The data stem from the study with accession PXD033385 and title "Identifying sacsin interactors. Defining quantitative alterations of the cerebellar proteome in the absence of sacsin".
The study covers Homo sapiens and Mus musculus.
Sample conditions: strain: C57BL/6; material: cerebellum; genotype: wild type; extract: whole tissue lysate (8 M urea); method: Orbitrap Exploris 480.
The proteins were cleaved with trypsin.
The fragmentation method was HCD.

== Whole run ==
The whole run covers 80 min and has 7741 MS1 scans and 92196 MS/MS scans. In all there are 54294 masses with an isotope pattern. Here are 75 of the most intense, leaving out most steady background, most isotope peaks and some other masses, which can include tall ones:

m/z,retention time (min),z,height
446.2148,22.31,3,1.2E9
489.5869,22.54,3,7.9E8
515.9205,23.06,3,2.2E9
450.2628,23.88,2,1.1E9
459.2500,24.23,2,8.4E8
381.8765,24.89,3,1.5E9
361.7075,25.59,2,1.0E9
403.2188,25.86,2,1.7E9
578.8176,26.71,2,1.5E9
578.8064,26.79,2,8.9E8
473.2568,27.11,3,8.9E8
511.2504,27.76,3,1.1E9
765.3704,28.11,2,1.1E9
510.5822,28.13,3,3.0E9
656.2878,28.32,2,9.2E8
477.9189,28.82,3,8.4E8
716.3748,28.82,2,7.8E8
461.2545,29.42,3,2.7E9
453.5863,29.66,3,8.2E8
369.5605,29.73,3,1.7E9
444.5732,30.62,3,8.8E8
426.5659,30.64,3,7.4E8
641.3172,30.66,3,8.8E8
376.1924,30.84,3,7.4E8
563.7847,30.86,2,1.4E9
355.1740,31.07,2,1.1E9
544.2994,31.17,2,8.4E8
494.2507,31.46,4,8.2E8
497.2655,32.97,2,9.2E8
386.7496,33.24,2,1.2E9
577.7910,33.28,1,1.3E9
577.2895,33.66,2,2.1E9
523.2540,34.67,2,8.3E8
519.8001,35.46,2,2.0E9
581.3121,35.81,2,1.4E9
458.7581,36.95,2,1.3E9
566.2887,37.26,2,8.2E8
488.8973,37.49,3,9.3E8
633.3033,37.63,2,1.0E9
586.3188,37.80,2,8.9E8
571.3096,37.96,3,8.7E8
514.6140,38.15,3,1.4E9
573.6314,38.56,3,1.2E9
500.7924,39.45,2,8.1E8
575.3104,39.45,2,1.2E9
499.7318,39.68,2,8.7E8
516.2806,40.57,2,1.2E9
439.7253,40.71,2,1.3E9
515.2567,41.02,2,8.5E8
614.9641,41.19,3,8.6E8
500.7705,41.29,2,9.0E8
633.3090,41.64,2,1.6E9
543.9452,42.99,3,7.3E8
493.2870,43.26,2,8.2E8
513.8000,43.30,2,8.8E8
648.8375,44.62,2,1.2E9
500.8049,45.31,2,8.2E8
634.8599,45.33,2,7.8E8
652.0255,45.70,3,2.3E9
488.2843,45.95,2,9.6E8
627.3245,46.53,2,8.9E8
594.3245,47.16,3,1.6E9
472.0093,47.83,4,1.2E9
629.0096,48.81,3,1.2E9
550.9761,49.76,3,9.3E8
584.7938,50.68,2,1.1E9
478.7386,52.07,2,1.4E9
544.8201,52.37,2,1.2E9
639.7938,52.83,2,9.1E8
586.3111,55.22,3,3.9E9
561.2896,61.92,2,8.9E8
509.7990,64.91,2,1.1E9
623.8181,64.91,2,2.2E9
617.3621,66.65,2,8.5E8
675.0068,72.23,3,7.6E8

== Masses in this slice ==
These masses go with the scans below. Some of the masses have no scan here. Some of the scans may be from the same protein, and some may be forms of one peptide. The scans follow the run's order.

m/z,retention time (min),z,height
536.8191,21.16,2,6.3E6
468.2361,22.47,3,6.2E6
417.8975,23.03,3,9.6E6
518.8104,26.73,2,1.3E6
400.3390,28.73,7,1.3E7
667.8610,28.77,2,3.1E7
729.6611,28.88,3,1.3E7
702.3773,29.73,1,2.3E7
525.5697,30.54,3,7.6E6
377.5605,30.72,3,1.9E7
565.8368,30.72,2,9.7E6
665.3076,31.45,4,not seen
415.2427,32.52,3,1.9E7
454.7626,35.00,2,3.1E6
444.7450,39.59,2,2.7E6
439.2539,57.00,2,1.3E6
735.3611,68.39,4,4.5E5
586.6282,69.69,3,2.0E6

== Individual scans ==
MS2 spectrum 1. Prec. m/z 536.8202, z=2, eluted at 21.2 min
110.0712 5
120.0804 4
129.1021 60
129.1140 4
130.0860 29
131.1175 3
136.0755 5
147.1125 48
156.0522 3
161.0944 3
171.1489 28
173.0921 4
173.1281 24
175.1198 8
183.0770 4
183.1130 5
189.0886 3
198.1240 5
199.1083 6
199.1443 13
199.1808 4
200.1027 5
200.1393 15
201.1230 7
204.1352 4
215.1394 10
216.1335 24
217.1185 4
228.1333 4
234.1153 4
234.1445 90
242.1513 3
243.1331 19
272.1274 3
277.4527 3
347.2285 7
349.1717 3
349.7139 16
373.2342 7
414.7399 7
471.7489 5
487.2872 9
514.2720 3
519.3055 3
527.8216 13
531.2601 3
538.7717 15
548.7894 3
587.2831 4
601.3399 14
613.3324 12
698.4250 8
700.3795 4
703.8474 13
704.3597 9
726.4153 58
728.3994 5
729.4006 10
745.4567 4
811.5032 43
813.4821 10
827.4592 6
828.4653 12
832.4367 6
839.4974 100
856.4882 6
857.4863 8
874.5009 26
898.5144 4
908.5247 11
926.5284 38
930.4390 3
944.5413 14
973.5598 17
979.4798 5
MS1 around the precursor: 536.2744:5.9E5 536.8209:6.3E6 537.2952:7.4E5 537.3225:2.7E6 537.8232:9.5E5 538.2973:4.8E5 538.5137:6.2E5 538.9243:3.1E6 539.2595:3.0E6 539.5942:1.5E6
Identified fragments:
ion	m/z
y1 +K	147.1125
y2 +S	234.1445
y3 +I	347.2285
y6 +REL	745.4567
y6²⁺	373.2342
y7 +E	874.5009
y8 +V	973.5598
y8²⁺	487.2872
b2 +VV	199.1443
b5 +ERE	613.3324
b6 +L	726.4153
b7 +I	839.4974
b8 +S	926.5284
y1-H2O	129.1021
y1-NH3	130.0860
y2-H2O	216.1335
y2-NH3	217.1185
y7-H2O	856.4882
b8-H2O	908.5247
a2	171.1489
a7	811.5032
precursor-H2O²⁺	527.8216
int IS-CO	173.1281
int IS-H2O	183.1130
int IS	201.1230
int EL-CO	215.1394
int EL	243.1331
immonium R	129.1140
Suggested sequence: VVERELISK (0.99)

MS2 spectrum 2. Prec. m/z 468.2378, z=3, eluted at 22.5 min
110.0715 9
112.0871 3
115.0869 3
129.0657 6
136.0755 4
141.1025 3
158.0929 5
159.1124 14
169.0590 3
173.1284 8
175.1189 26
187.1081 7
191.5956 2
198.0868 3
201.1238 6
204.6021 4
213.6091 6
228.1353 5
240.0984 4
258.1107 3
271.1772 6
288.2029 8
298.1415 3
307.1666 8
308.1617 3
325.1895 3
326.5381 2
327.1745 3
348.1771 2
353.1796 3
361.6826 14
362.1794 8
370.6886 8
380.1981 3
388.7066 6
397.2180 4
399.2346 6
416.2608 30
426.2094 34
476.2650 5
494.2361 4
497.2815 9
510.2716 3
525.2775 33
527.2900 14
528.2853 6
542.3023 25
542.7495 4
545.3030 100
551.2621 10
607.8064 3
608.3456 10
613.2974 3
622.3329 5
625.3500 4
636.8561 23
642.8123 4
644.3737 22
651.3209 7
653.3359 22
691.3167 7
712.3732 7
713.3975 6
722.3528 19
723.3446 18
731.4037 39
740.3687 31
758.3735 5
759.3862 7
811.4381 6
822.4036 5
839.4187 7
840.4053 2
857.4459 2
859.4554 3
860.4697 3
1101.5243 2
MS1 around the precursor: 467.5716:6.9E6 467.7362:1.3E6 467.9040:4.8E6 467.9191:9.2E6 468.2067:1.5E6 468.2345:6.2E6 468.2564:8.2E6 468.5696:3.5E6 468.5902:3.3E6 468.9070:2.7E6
Identified fragments:
ion	m/z
y1 +R	175.1189
y5	622.3329
y6 +H	759.3862
y6²⁺	380.1981
y8²⁺ +NN	494.2361
y9 +N	1101.5243
y9²⁺	551.2621
y10²⁺ +I	607.8064
y11²⁺ +S	651.3209
b2 +VS	187.1081
b5 +INN	528.2853
y1-NH3	158.0929
y9-NH3²⁺	542.7495
y11-NH3²⁺	642.8123
b5-H2O	510.2716
a2	159.1124
immonium H	110.0715
immonium R-NH3	112.0871
immonium Y	136.0755
Suggested sequence: VSINNNHGNLYR with an M+2 precursor (0.85)

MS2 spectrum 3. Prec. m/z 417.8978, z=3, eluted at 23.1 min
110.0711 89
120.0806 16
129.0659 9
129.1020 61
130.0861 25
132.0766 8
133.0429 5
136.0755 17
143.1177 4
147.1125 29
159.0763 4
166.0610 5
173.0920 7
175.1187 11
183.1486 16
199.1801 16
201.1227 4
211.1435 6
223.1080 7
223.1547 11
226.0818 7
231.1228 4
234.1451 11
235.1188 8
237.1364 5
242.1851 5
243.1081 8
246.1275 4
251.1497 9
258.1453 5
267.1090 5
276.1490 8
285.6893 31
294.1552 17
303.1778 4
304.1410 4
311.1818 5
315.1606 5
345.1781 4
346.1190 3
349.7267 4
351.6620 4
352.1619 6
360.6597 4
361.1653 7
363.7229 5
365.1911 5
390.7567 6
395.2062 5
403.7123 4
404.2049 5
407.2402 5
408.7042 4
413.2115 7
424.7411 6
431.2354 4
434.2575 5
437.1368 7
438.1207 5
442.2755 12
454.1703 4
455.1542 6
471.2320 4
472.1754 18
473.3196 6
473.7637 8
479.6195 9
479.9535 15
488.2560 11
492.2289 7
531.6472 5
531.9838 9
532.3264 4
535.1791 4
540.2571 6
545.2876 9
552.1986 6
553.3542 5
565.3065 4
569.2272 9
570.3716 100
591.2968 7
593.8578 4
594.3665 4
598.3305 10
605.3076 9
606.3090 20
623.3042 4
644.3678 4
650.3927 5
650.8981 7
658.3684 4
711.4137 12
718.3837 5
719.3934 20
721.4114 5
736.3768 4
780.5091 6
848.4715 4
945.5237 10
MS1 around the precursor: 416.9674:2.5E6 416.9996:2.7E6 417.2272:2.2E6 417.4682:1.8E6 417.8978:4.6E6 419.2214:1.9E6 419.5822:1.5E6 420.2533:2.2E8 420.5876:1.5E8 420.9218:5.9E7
Identified fragments:
ion	m/z
y1 +K	147.1125
y4 +GRI	473.3196
y5 +P	570.3716
y5²⁺	285.6893
y7 +PL	780.5091
y7²⁺	390.7567
b2 +NQ	243.1081
b4 +ND	472.1754
b5 +P	569.2272
y1-H2O	129.1020
y1-NH3	130.0861
y2-H2O	242.1851
b2-NH3	226.0818
b4-H2O	454.1703
b4-NH3	455.1542
b5-NH3	552.1986
int PGR	311.1818
Suggested sequence: NQNDPLPGRIK (0.99)
Likely interfering peptide: AGVHIKLPHLGKHEK, charge 4, m/z 416.75; its peaks: b2 129.0659, b4 365.1911, y3 413.2115, y5 598.3305, y6 711.4137, y7 848.4715, y8 945.5237

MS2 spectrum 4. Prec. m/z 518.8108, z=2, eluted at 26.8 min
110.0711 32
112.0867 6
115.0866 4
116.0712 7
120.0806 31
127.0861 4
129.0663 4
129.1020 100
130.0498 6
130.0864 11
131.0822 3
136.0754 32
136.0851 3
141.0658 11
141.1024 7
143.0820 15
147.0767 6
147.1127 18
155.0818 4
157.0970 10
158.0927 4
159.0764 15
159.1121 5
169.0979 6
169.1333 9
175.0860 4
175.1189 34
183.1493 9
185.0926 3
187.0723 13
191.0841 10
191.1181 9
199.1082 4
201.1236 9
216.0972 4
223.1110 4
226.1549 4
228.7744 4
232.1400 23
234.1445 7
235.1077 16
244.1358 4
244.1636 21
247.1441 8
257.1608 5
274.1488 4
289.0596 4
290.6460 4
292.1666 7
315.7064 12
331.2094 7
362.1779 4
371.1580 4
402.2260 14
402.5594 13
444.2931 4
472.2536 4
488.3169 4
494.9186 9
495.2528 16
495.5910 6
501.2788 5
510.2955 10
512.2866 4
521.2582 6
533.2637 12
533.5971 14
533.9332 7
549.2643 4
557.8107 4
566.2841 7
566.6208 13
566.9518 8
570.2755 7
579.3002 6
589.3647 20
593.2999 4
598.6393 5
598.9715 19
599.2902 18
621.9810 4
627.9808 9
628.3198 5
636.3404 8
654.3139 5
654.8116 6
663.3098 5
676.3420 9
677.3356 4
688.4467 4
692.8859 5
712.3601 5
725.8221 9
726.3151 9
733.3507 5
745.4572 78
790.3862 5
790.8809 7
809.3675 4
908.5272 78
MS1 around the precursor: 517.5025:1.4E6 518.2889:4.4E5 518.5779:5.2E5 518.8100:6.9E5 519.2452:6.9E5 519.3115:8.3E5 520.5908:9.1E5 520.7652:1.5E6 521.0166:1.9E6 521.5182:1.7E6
Identified fragments:
ion	m/z
y1 +R	175.1189
y4 +TIV	488.3169
y5 +T	589.3647
y6 +V	688.4467
y7 +G	745.4572
y8 +Y	908.5272
b2 +KY	292.1666
y1-NH3	158.0927
y2-NH3	257.1608
precursor-NH3²⁺	510.2955
immonium R-NH3	112.0867
immonium Y	136.0754
Suggested sequence: KYGVTTIVR (0.50); KYGVTTLVR (0.50)
These differ only by I and L, which have the same mass.

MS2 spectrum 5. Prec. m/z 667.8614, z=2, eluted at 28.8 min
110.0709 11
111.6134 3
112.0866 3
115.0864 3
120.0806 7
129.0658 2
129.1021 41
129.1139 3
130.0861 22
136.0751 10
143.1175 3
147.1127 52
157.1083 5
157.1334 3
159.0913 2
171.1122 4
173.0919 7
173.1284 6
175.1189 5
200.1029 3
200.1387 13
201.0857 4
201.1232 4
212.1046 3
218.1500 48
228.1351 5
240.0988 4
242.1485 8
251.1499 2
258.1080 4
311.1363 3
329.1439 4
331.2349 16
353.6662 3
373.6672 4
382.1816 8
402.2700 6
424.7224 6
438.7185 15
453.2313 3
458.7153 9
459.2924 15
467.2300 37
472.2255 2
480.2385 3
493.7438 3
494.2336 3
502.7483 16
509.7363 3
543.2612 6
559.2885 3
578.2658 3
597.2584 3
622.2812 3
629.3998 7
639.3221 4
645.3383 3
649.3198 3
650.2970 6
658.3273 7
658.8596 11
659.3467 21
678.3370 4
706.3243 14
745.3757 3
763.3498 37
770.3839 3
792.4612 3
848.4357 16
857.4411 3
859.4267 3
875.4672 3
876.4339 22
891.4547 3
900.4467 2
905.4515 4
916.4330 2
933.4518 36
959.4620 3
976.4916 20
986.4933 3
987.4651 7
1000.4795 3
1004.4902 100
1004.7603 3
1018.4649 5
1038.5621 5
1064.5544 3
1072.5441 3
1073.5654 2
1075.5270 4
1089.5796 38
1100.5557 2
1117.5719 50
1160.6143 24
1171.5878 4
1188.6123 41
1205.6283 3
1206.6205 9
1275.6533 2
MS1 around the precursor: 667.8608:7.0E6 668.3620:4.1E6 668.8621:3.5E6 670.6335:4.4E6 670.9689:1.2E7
Identified fragments:
ion	m/z
y1 +K	147.1127
y2 +A	218.1500
y3 +L	331.2349
y4 +A	402.2700
y5 +G	459.2924
y7 +GI	629.3998
y8 +Y	792.4612
b4	472.2255
b5 +A	543.2612
b6 +Y	706.3243
b6²⁺	353.6662
b7 +G	763.3498
b7²⁺	382.1816
b8 +I	876.4339
b8²⁺	438.7185
b9 +G	933.4518
b9²⁺	467.2300
b10 +A	1004.4902
b10²⁺	502.7483
b11 +L	1117.5719
b11²⁺	559.2885
b12 +A	1188.6123
y1-H2O	129.1021
y1-NH3	130.0861
y2-H2O	200.1387
y2-NH3	201.1232
y12-H2O	1160.6143
b7-NH3²⁺	373.6672
b9-NH3	916.4330
b9-NH3²⁺	458.7153
b10-NH3	987.4651
b10-H2O²⁺	493.7438
b10-NH3²⁺	494.2336
b11-NH3	1100.5557
b12-NH3	1171.5878
a1	129.1139
a8	848.4357
a9	905.4515
a10	976.4916
a11	1089.5796
precursor-H2O²⁺	658.8596
precursor-NH3²⁺	659.3467
int GA	129.0658
int GI-CO	143.1175
int GI	171.1122
int GIG	228.1351
int IGA	242.1485
immonium R-NH3	112.0866
immonium Y	136.0751
Suggested sequence: RNSNAYGIGALAK (0.99)

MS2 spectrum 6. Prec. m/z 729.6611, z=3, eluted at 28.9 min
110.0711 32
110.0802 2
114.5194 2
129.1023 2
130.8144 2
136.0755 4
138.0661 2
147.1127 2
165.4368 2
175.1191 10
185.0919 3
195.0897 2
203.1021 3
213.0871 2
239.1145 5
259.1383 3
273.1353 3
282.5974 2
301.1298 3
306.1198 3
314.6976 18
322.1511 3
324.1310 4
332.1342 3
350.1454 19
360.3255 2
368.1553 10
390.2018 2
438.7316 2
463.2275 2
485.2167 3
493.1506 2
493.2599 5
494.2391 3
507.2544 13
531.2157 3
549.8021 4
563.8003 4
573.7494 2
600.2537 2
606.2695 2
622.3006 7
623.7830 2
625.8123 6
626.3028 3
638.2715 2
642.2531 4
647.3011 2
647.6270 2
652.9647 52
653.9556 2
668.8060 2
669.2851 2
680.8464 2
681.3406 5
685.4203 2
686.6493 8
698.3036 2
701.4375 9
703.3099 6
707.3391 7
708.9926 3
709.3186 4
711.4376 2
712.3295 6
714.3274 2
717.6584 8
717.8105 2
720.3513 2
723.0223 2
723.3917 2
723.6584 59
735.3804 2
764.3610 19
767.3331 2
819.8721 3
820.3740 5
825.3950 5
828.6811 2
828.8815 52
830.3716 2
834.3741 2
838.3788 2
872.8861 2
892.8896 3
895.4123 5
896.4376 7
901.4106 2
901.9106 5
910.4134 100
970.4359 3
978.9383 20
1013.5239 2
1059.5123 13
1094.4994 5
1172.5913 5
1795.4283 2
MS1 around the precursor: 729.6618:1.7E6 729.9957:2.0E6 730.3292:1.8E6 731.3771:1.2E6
Identified fragments:
ion	m/z
y1 +R	175.1191
y4 +SMT	494.2391
y5 +Q	622.3006
y6 +I	735.3804
y7 +C(cam)	895.4123
y9 +AQ	1094.4994
y10²⁺ +R	625.8123
y11²⁺ +Y	707.3391
y12²⁺ +N	764.3610
y13²⁺ +E	828.8815
y14²⁺ +Y	910.4134
y15²⁺ +H	978.9383
y15³⁺	652.9647
y16³⁺ +T	686.6493
b3 +ETH	368.1553
b4 +Y	531.2157
y2-NH3	259.1383
y13-H2O²⁺	819.8721
y13-NH3²⁺	820.3740
y14-H2O²⁺	901.4106
y15-NH3²⁺	970.4359
b2-H2O	213.0871
b3-H2O	350.1454
b5-H2O	642.2531
b9-H2O²⁺	573.7494
b10-NH3²⁺	638.2715
a2	203.1021
precursor-H2O³⁺	723.6584
int TH	239.1145
int HY-CO	273.1353
int HY	301.1298
immonium H	110.0711
immonium Y	136.0755
y14-H2O²⁺ M+1	901.9106
Suggested sequence: ETHYENYRAQC(cam)IQSMTR (0.99)

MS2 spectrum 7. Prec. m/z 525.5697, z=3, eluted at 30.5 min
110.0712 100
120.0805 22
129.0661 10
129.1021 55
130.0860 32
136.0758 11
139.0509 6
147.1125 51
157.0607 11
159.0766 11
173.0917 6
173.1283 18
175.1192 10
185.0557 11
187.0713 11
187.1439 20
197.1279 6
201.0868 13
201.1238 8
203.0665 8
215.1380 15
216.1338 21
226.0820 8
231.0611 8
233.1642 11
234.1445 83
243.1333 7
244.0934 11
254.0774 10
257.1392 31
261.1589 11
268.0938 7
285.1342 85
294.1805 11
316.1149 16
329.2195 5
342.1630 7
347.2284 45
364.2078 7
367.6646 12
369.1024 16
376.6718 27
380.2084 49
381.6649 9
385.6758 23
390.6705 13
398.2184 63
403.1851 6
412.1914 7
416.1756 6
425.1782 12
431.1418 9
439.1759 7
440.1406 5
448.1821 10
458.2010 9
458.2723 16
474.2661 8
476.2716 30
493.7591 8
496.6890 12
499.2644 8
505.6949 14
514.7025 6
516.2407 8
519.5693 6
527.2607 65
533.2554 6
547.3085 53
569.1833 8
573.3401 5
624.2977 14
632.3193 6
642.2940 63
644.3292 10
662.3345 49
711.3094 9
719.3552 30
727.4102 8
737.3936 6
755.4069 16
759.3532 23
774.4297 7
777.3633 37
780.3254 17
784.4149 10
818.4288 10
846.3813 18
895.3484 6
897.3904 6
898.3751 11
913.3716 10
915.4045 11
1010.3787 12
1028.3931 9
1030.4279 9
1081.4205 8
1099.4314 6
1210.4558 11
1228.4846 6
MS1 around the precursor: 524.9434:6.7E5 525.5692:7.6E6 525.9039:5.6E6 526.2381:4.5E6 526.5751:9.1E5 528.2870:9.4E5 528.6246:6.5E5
Identified fragments:
ion	m/z
y1 +K	147.1125
y2 +S	234.1445
y3 +L	347.2284
y4 +E	476.2716
y5 +A	547.3085
y6 +D	662.3345
y7 +D	777.3633
y8 +S(-h2o)	846.3813
b2 +HF	285.1342
b3 +L	398.2184
b4 +E	527.2607
b5 +D	642.2940
b8 +SS(-h2o)D	913.3716
b9 +D	1028.3931
b9²⁺	514.7025
b10 +A	1099.4314
b11 +E	1228.4846
y1-H2O	129.1021
y1-NH3	130.0860
y2-H2O	216.1338
y3-H2O	329.2195
y6-H2O	644.3292
y7-H2O	759.3532
y9-H2O	915.4045
y9-H2O²⁺	458.2010
y10-H2O	1030.4279
b3-H2O	380.2084
b6-H2O	711.3094
b7-H2O	780.3254
b7-H2O²⁺	390.6705
b8-H2O²⁺	448.1821
b9-H2O	1010.3787
b9-H2O²⁺	505.6949
b10-H2O	1081.4205
b11-H2O	1210.4558
a2	257.1392
a4	499.2644
precursor-H2O³⁺	519.5693
int SS(-h2o)-CO	129.0661
int SS(-h2o)-H2O	139.0509
int SS(-h2o)	157.0607
int DA-CO	159.0766
int AE-CO	173.0917
int LS-CO	173.1283
int S(-h2o)D	185.0557
int DA	187.0713
int AE	201.0868
int LS	201.1238
int DS	203.0665
int LE-CO	215.1380
int DD	231.0611
int FL-CO	233.1642
int LE	243.1333
int FL	261.1589
int DAE	316.1149
int DDAE	431.1418
immonium H	110.0712
immonium F	120.0805
Suggested sequence: HFLEDSS(-h2o)DDAELSK (0.70); HFLEDS(-h2o)SDDAELSK (0.20)
These differ only in where the modification sits.

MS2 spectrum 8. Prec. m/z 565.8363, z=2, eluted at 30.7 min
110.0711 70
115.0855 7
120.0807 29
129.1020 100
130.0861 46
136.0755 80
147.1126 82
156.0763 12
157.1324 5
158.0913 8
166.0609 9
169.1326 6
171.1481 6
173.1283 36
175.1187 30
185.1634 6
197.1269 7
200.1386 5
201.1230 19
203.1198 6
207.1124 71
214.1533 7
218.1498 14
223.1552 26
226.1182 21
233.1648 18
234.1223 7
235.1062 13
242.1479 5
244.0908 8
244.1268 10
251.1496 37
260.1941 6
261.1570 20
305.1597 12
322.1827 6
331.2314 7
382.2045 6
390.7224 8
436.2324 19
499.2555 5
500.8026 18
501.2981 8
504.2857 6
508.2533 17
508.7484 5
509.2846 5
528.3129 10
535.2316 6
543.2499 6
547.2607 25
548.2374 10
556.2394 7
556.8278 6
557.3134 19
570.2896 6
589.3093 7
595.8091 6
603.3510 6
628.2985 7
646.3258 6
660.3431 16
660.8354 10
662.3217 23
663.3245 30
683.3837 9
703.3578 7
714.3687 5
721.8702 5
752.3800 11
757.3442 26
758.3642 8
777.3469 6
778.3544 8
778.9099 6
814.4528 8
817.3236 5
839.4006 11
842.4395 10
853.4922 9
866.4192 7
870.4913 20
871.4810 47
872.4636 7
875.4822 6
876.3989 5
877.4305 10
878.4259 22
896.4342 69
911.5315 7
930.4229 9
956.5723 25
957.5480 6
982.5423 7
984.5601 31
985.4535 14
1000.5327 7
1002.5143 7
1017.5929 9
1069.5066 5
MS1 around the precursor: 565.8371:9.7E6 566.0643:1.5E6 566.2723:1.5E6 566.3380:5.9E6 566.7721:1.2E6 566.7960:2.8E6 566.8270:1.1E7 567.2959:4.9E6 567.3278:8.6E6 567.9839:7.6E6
Identified fragments:
ion	m/z
y1 +K	147.1126
y2 +L	260.1941
y5 +PNG	528.3129
y9	1017.5929
b2 +LF	261.1570
b4 +SR	504.2857
b5 +V	603.3510
b7 +PN	814.4528
b8 +G	871.4810
b9 +L	984.5601
y1-H2O	129.1020
y1-NH3	130.0861
y8-NH3	853.4922
b6-NH3	683.3837
a2	233.1648
precursor-H2O²⁺	556.8278
precursor-NH3²⁺	557.3134
int PNGL	382.2045
immonium F	120.0807
Suggested sequence: LFSRVPNGLK (0.99)

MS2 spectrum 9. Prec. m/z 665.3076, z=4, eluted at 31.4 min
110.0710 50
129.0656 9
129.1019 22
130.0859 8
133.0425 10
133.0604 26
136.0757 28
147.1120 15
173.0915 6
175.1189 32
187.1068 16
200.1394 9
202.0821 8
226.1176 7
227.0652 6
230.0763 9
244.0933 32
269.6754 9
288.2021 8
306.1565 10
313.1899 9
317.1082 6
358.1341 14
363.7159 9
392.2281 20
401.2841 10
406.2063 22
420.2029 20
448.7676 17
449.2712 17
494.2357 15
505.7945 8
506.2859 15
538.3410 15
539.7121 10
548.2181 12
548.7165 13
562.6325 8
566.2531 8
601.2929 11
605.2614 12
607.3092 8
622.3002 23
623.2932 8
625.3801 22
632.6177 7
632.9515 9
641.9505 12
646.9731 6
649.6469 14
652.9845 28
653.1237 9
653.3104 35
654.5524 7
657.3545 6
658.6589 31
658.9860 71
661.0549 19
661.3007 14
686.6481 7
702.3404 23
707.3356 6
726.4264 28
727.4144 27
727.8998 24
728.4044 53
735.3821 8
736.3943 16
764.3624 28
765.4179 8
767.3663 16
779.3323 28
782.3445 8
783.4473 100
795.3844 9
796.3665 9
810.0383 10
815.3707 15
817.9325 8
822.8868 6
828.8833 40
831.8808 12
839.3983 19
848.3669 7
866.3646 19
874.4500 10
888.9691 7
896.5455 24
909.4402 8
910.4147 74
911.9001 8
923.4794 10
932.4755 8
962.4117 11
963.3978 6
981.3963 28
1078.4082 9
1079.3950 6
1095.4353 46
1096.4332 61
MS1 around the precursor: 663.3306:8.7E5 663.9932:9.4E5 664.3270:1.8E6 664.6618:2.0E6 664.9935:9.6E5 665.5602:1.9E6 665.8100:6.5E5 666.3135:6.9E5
Against scan 6, the neutral mass is about 471.24 Da heavier. Recurring here: scan 6's y4, y5, y6, y11²⁺, y12²⁺, y13²⁺, y14²⁺ and y16³⁺. Moved by the same mass: scan 6's b3 to 839.3983 (b7 here).
Identified fragments:
ion	m/z
y1 +R	175.1189
y4 +SMT	494.2357
y5 +Q	622.3002
y6 +I	735.3821
y11²⁺	707.3356
y12²⁺ +N	764.3624
y13²⁺ +E	828.8833
y14²⁺ +Y	910.4147
y16³⁺ +TH	686.6481
y19³⁺ +TRE	815.3707
b5	601.2929
b6 +T	702.3404
b7 +H	839.3983
b7²⁺	420.2029
b9²⁺ +YE	566.2531
b15²⁺	962.4117
b15³⁺	641.9505
y5-NH3	605.2614
a2	187.1068
precursor-NH3⁴⁺	661.0549
immonium H	110.0710
immonium C(cam)	133.0425
immonium Y	136.0757
precursor-NH3⁴⁺ M+1	661.3007
Suggested sequence: DVTRETHYENYRAQC(cam)IQSMTR (0.99)

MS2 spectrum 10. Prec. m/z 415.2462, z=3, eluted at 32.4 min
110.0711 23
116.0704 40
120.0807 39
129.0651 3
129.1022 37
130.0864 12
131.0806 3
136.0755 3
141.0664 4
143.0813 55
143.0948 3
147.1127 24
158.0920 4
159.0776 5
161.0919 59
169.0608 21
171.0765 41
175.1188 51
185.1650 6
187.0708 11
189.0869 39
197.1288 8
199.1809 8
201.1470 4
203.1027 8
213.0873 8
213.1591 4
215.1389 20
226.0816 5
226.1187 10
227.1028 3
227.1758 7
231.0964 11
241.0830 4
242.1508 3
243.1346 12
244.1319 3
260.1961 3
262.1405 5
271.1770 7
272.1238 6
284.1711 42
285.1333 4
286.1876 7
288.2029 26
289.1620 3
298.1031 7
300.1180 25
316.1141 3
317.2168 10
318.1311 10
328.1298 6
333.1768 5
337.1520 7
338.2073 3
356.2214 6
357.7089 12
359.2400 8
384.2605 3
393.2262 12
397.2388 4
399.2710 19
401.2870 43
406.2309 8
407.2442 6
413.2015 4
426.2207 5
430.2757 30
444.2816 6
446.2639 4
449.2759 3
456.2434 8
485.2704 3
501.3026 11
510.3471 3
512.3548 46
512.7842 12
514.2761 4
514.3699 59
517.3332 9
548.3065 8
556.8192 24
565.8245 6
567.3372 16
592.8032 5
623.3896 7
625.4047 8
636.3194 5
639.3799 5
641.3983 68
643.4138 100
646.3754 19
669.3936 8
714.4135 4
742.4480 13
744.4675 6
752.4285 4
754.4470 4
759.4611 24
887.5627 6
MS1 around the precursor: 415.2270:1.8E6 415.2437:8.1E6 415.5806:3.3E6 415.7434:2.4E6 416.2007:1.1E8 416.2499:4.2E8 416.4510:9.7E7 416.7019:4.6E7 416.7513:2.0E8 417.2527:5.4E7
Identified fragments:
ion	m/z
y1 +K	147.1127
y2 +L	260.1961
y3 +G	317.2168
y5 +SI	517.3332
y6 +E	646.3754
y7 +I	759.4611
y8 +K	887.5627
y8²⁺	444.2816
y9²⁺ +N	501.3026
y10²⁺ +E	565.8245
b2 +IE	243.1346
b4 +NK	485.2704
y1-H2O	129.1022
y1-NH3	130.0864
y10-H2O²⁺	556.8192
a2	215.1389
Suggested sequence: IENKIESIGLK (0.90)

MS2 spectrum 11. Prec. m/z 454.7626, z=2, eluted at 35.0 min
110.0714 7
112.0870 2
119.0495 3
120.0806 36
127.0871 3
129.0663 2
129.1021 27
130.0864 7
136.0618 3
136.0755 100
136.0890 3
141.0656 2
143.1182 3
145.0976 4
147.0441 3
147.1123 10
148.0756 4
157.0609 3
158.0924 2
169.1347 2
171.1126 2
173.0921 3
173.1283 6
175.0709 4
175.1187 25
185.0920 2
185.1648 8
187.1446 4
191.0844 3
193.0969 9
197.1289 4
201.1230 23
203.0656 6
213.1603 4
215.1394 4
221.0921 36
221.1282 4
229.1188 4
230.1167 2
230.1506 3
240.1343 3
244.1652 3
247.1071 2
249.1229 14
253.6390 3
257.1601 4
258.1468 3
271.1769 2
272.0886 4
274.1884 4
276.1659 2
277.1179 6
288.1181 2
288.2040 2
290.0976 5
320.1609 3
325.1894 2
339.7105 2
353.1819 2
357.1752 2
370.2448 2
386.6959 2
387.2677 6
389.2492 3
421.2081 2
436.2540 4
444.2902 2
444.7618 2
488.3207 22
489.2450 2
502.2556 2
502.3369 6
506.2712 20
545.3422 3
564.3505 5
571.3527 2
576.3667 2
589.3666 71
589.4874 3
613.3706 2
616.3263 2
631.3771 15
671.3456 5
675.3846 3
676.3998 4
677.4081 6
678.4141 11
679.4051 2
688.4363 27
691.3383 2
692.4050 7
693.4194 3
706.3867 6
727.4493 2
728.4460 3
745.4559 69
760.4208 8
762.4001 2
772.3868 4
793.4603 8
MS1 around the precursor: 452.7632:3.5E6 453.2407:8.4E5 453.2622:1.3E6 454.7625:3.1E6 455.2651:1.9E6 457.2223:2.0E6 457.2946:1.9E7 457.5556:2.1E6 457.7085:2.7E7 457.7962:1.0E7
Identified fragments:
ion	m/z
y1 +R	175.1187
y2 +V	274.1884
y3 +I	387.2677
y4 +T	488.3207
y5 +T	589.3666
y6 +V	688.4363
y7 +G	745.4559
b2 +YG	221.0921
b3 +V	320.1609
b4 +T	421.2081
y1-NH3	158.0924
y2-NH3	257.1601
y3-NH3	370.2448
y5-H2O	571.3527
y7-H2O	727.4493
a2	193.0969
int VT-CO	173.1283
int IV-CO	185.1648
int TI-CO	187.1446
int TI-H2O	197.1289
int VT	201.1230
int IV	213.1603
int TI	215.1394
int GVT-H2O	240.1343
int GVT	258.1468
immonium R-NH3	112.0870
immonium Y	136.0755
Suggested sequence: YGVTTIVR (0.50); YGVTTLVR (0.50)
These differ only by I and L, which have the same mass.

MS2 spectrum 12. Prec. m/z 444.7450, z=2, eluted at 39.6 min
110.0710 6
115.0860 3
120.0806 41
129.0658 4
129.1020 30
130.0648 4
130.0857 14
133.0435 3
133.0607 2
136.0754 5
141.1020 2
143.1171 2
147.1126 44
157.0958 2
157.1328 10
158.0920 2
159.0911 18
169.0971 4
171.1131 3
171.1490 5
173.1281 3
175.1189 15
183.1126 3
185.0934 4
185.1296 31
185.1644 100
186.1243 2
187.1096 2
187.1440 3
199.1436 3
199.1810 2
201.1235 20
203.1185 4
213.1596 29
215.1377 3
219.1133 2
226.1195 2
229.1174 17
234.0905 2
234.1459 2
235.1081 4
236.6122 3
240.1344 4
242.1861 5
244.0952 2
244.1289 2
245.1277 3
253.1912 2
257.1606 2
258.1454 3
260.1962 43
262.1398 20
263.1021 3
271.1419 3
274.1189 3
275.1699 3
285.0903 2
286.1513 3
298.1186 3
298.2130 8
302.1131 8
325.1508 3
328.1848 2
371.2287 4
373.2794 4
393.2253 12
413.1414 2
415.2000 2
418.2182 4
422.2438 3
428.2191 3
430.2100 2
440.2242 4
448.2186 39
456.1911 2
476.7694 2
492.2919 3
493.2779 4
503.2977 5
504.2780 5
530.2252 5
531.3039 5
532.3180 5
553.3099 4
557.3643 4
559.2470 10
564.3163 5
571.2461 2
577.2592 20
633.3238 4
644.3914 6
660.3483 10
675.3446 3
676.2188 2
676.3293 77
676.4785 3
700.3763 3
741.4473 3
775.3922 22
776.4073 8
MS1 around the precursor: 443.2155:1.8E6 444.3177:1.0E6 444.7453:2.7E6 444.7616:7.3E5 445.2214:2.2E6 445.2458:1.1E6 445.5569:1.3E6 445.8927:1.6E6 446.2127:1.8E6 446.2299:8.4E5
Identified fragments:
ion	m/z
y1 +K	147.1126
y2 +D	262.1398
y3 +W	448.2186
y4 +E	577.2592
y5 +V	676.3293
y6 +V	775.3922
b2 +LV	213.1596
y1-H2O	129.1020
y1-NH3	130.0857
y2-H2O	244.1289
y3-H2O	430.2100
y4-H2O	559.2470
a2	185.1644
int VV-CO	171.1490
int VV	199.1436
int VE-CO	201.1235
int VE	229.1174
int WD-CO	274.1189
int WD	302.1131
int VVE	328.1848
int VEW	415.2000
int VEWD	530.2252
immonium W	159.0911
Suggested sequence: LVVEWDK (0.99)

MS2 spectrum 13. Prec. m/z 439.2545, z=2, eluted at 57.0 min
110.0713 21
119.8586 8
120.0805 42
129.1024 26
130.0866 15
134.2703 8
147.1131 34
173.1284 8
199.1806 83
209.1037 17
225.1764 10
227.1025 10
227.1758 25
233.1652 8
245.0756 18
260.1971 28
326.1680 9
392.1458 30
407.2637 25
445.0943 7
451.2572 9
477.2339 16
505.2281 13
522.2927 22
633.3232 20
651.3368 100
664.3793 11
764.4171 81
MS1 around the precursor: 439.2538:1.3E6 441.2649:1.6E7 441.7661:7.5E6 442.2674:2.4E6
Identified fragments:
ion	m/z
y1 +K	147.1131
y2 +L	260.1971
y3 +F	407.2637
y4 +D	522.2927
y5 +E	651.3368
y5²⁺	326.1680
y6 +L	764.4171
b2 +LL	227.1758
y1-H2O	129.1024
y1-NH3	130.0866
y5-H2O	633.3232
a2	199.1806
int ED	245.0756
int EDF	392.1458
int LEDF	505.2281
immonium F	120.0805
Suggested sequence: LLEDFLK (0.99)

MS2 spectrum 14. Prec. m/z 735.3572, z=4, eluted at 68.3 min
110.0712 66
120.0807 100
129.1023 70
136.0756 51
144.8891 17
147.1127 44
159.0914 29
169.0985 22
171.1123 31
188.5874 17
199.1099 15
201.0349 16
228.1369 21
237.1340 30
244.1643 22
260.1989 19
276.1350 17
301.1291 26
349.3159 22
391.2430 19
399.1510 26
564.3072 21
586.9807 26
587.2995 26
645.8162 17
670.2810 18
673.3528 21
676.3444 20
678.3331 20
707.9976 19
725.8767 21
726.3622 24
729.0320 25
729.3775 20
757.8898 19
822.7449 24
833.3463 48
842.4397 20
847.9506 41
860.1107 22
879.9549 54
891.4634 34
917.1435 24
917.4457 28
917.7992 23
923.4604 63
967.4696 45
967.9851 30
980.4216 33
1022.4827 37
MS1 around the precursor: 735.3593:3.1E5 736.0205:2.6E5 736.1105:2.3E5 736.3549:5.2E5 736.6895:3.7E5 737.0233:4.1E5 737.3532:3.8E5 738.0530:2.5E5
Identified fragments:
ion	m/z
y1 +K	147.1127
y12²⁺	729.3775
y13²⁺ +G	757.8898
y15²⁺ +PF	879.9549
y15³⁺	586.9807
y16²⁺ +S	923.4604
b2 +VH	237.1340
b5 +C(cam)C(cam)L	670.2810
b6 +Y	833.3463
b7 +F	980.4216
y1-H2O	129.1023
y15-CH4SO²⁺	847.9506
immonium H	110.0712
immonium F	120.0807
immonium Y	136.0756
Suggested sequence: VHC(cam)C(cam)LYFISPFGHGLRPLDVEFM(ox)K (0.90)

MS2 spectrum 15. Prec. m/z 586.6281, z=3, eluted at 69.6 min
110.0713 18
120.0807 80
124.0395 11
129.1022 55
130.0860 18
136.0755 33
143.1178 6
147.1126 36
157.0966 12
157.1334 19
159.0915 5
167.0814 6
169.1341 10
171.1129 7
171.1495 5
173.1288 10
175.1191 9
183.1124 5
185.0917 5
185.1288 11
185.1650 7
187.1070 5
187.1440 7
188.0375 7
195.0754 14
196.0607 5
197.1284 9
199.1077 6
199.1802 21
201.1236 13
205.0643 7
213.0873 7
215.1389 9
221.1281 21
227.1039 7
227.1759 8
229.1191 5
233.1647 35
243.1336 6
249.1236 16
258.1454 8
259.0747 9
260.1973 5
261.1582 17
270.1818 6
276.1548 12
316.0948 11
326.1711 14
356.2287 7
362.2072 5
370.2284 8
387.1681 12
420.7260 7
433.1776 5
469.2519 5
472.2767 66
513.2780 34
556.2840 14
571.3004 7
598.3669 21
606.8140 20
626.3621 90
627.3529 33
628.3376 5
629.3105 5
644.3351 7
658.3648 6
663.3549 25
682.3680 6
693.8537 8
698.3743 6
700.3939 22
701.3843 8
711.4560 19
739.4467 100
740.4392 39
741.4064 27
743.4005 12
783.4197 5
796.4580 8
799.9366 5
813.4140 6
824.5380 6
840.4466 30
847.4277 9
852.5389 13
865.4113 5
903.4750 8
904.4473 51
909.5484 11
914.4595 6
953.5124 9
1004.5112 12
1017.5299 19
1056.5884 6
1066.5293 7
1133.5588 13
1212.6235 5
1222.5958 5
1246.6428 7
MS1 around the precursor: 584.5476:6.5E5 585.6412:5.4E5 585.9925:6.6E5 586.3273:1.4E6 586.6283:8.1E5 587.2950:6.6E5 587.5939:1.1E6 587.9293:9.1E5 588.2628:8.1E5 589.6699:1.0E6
Identified fragments:
ion	m/z
y1 +K	147.1126
y2 +I	260.1973
y10²⁺	571.3004
y11 +A	1212.6235
y11²⁺	606.8140
y12²⁺ +I	663.3549
y14²⁺ +GV	741.4064
b4	433.1776
y1-H2O	129.1022
y1-NH3	130.0860
b2-CH4SO	213.0873
b2-H2O	259.0747
b3-H2O	316.0948
immonium F	120.0807
Suggested sequence: EM(ox)GVIAAMRDGFGFIK (0.90)
Likely interfering peptide: GRDLAILLGM(ox)LDPVEK, charge 3, m/z 585.99; its peaks: y2 276.1548, y4 472.2767, b5 513.2780, b6 626.3621, y6 700.3939, b7 739.4467, y7 847.4277, y8 904.4473, b9 909.5484, y9 1017.5299, b10 1056.5884

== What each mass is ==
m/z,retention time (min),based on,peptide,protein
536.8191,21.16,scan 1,VVERELISK,Cul3
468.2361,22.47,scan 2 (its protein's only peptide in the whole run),VSINNNHGNLYR with an M+2 precursor,Rgl3 (rests on one peptide)
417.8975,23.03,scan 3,NQNDPLPGRIK,Csde1
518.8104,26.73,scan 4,KYGVTTIVR (I or L uncertain),Ptp4a1 (or a close relative)
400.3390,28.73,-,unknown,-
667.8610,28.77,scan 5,RNSNAYGIGALAK,Fam131b (or a close relative)
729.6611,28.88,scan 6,ETHYENYRAQC(cam)IQSMTR,Septin4
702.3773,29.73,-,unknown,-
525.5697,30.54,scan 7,HFLEDSS(-h2o)DDAELSK (site uncertain),Septin4
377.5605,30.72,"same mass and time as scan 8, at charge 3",LFSRVPNGLK,Cul3
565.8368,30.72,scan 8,LFSRVPNGLK,Cul3
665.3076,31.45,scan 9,DVTRETHYENYRAQC(cam)IQSMTR,Septin4
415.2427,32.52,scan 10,IENKIESIGLK,Praf2
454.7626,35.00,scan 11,YGVTTIVR (I or L uncertain),Ptp4a1 (or a close relative)
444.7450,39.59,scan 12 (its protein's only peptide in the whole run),LVVEWDK,USP31 (rests on one peptide)
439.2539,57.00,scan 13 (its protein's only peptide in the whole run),LLEDFLK,Rgl3 (rests on one peptide)
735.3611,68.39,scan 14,VHC(cam)C(cam)LYFISPFGHGLRPLDVEFM(ox)K,Septin4
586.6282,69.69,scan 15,EM(ox)GVIAAMRDGFGFIK,Csde1

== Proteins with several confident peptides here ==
- Scans 1 and 8: 2 peptides of Cullin-3 (Cul3, Q9JLV5). These scans cover residues 263-271 and 302-311 of its 768 residues.
- Scans 2 and 13: 2 peptides of Ral guanine nucleotide dissociation stimulator-like 3 (Rgl3, Q3UYI5). These scans cover residues 192-198 and 618-629 of its 709 residues.
- Scans 3 and 15: 2 peptides of Cold shock domain-containing protein E1 (Csde1, Q91W50). These scans cover residues 278-288 and 349-364 of its 798 residues.
- Scans 4 and 11: 2 peptides of Protein tyrosine phosphatase type IVA 1 (Ptp4a1, Q63739). These scans cover residues 39-47 of its 173 residues. Each could also come from a close relative.
- Scans 6, 7, 9 and 14: 4 peptides of Septin-4 (Septin4, P28661). These scans cover residues 23-36, 253-276 and 397-417 of its 478 residues.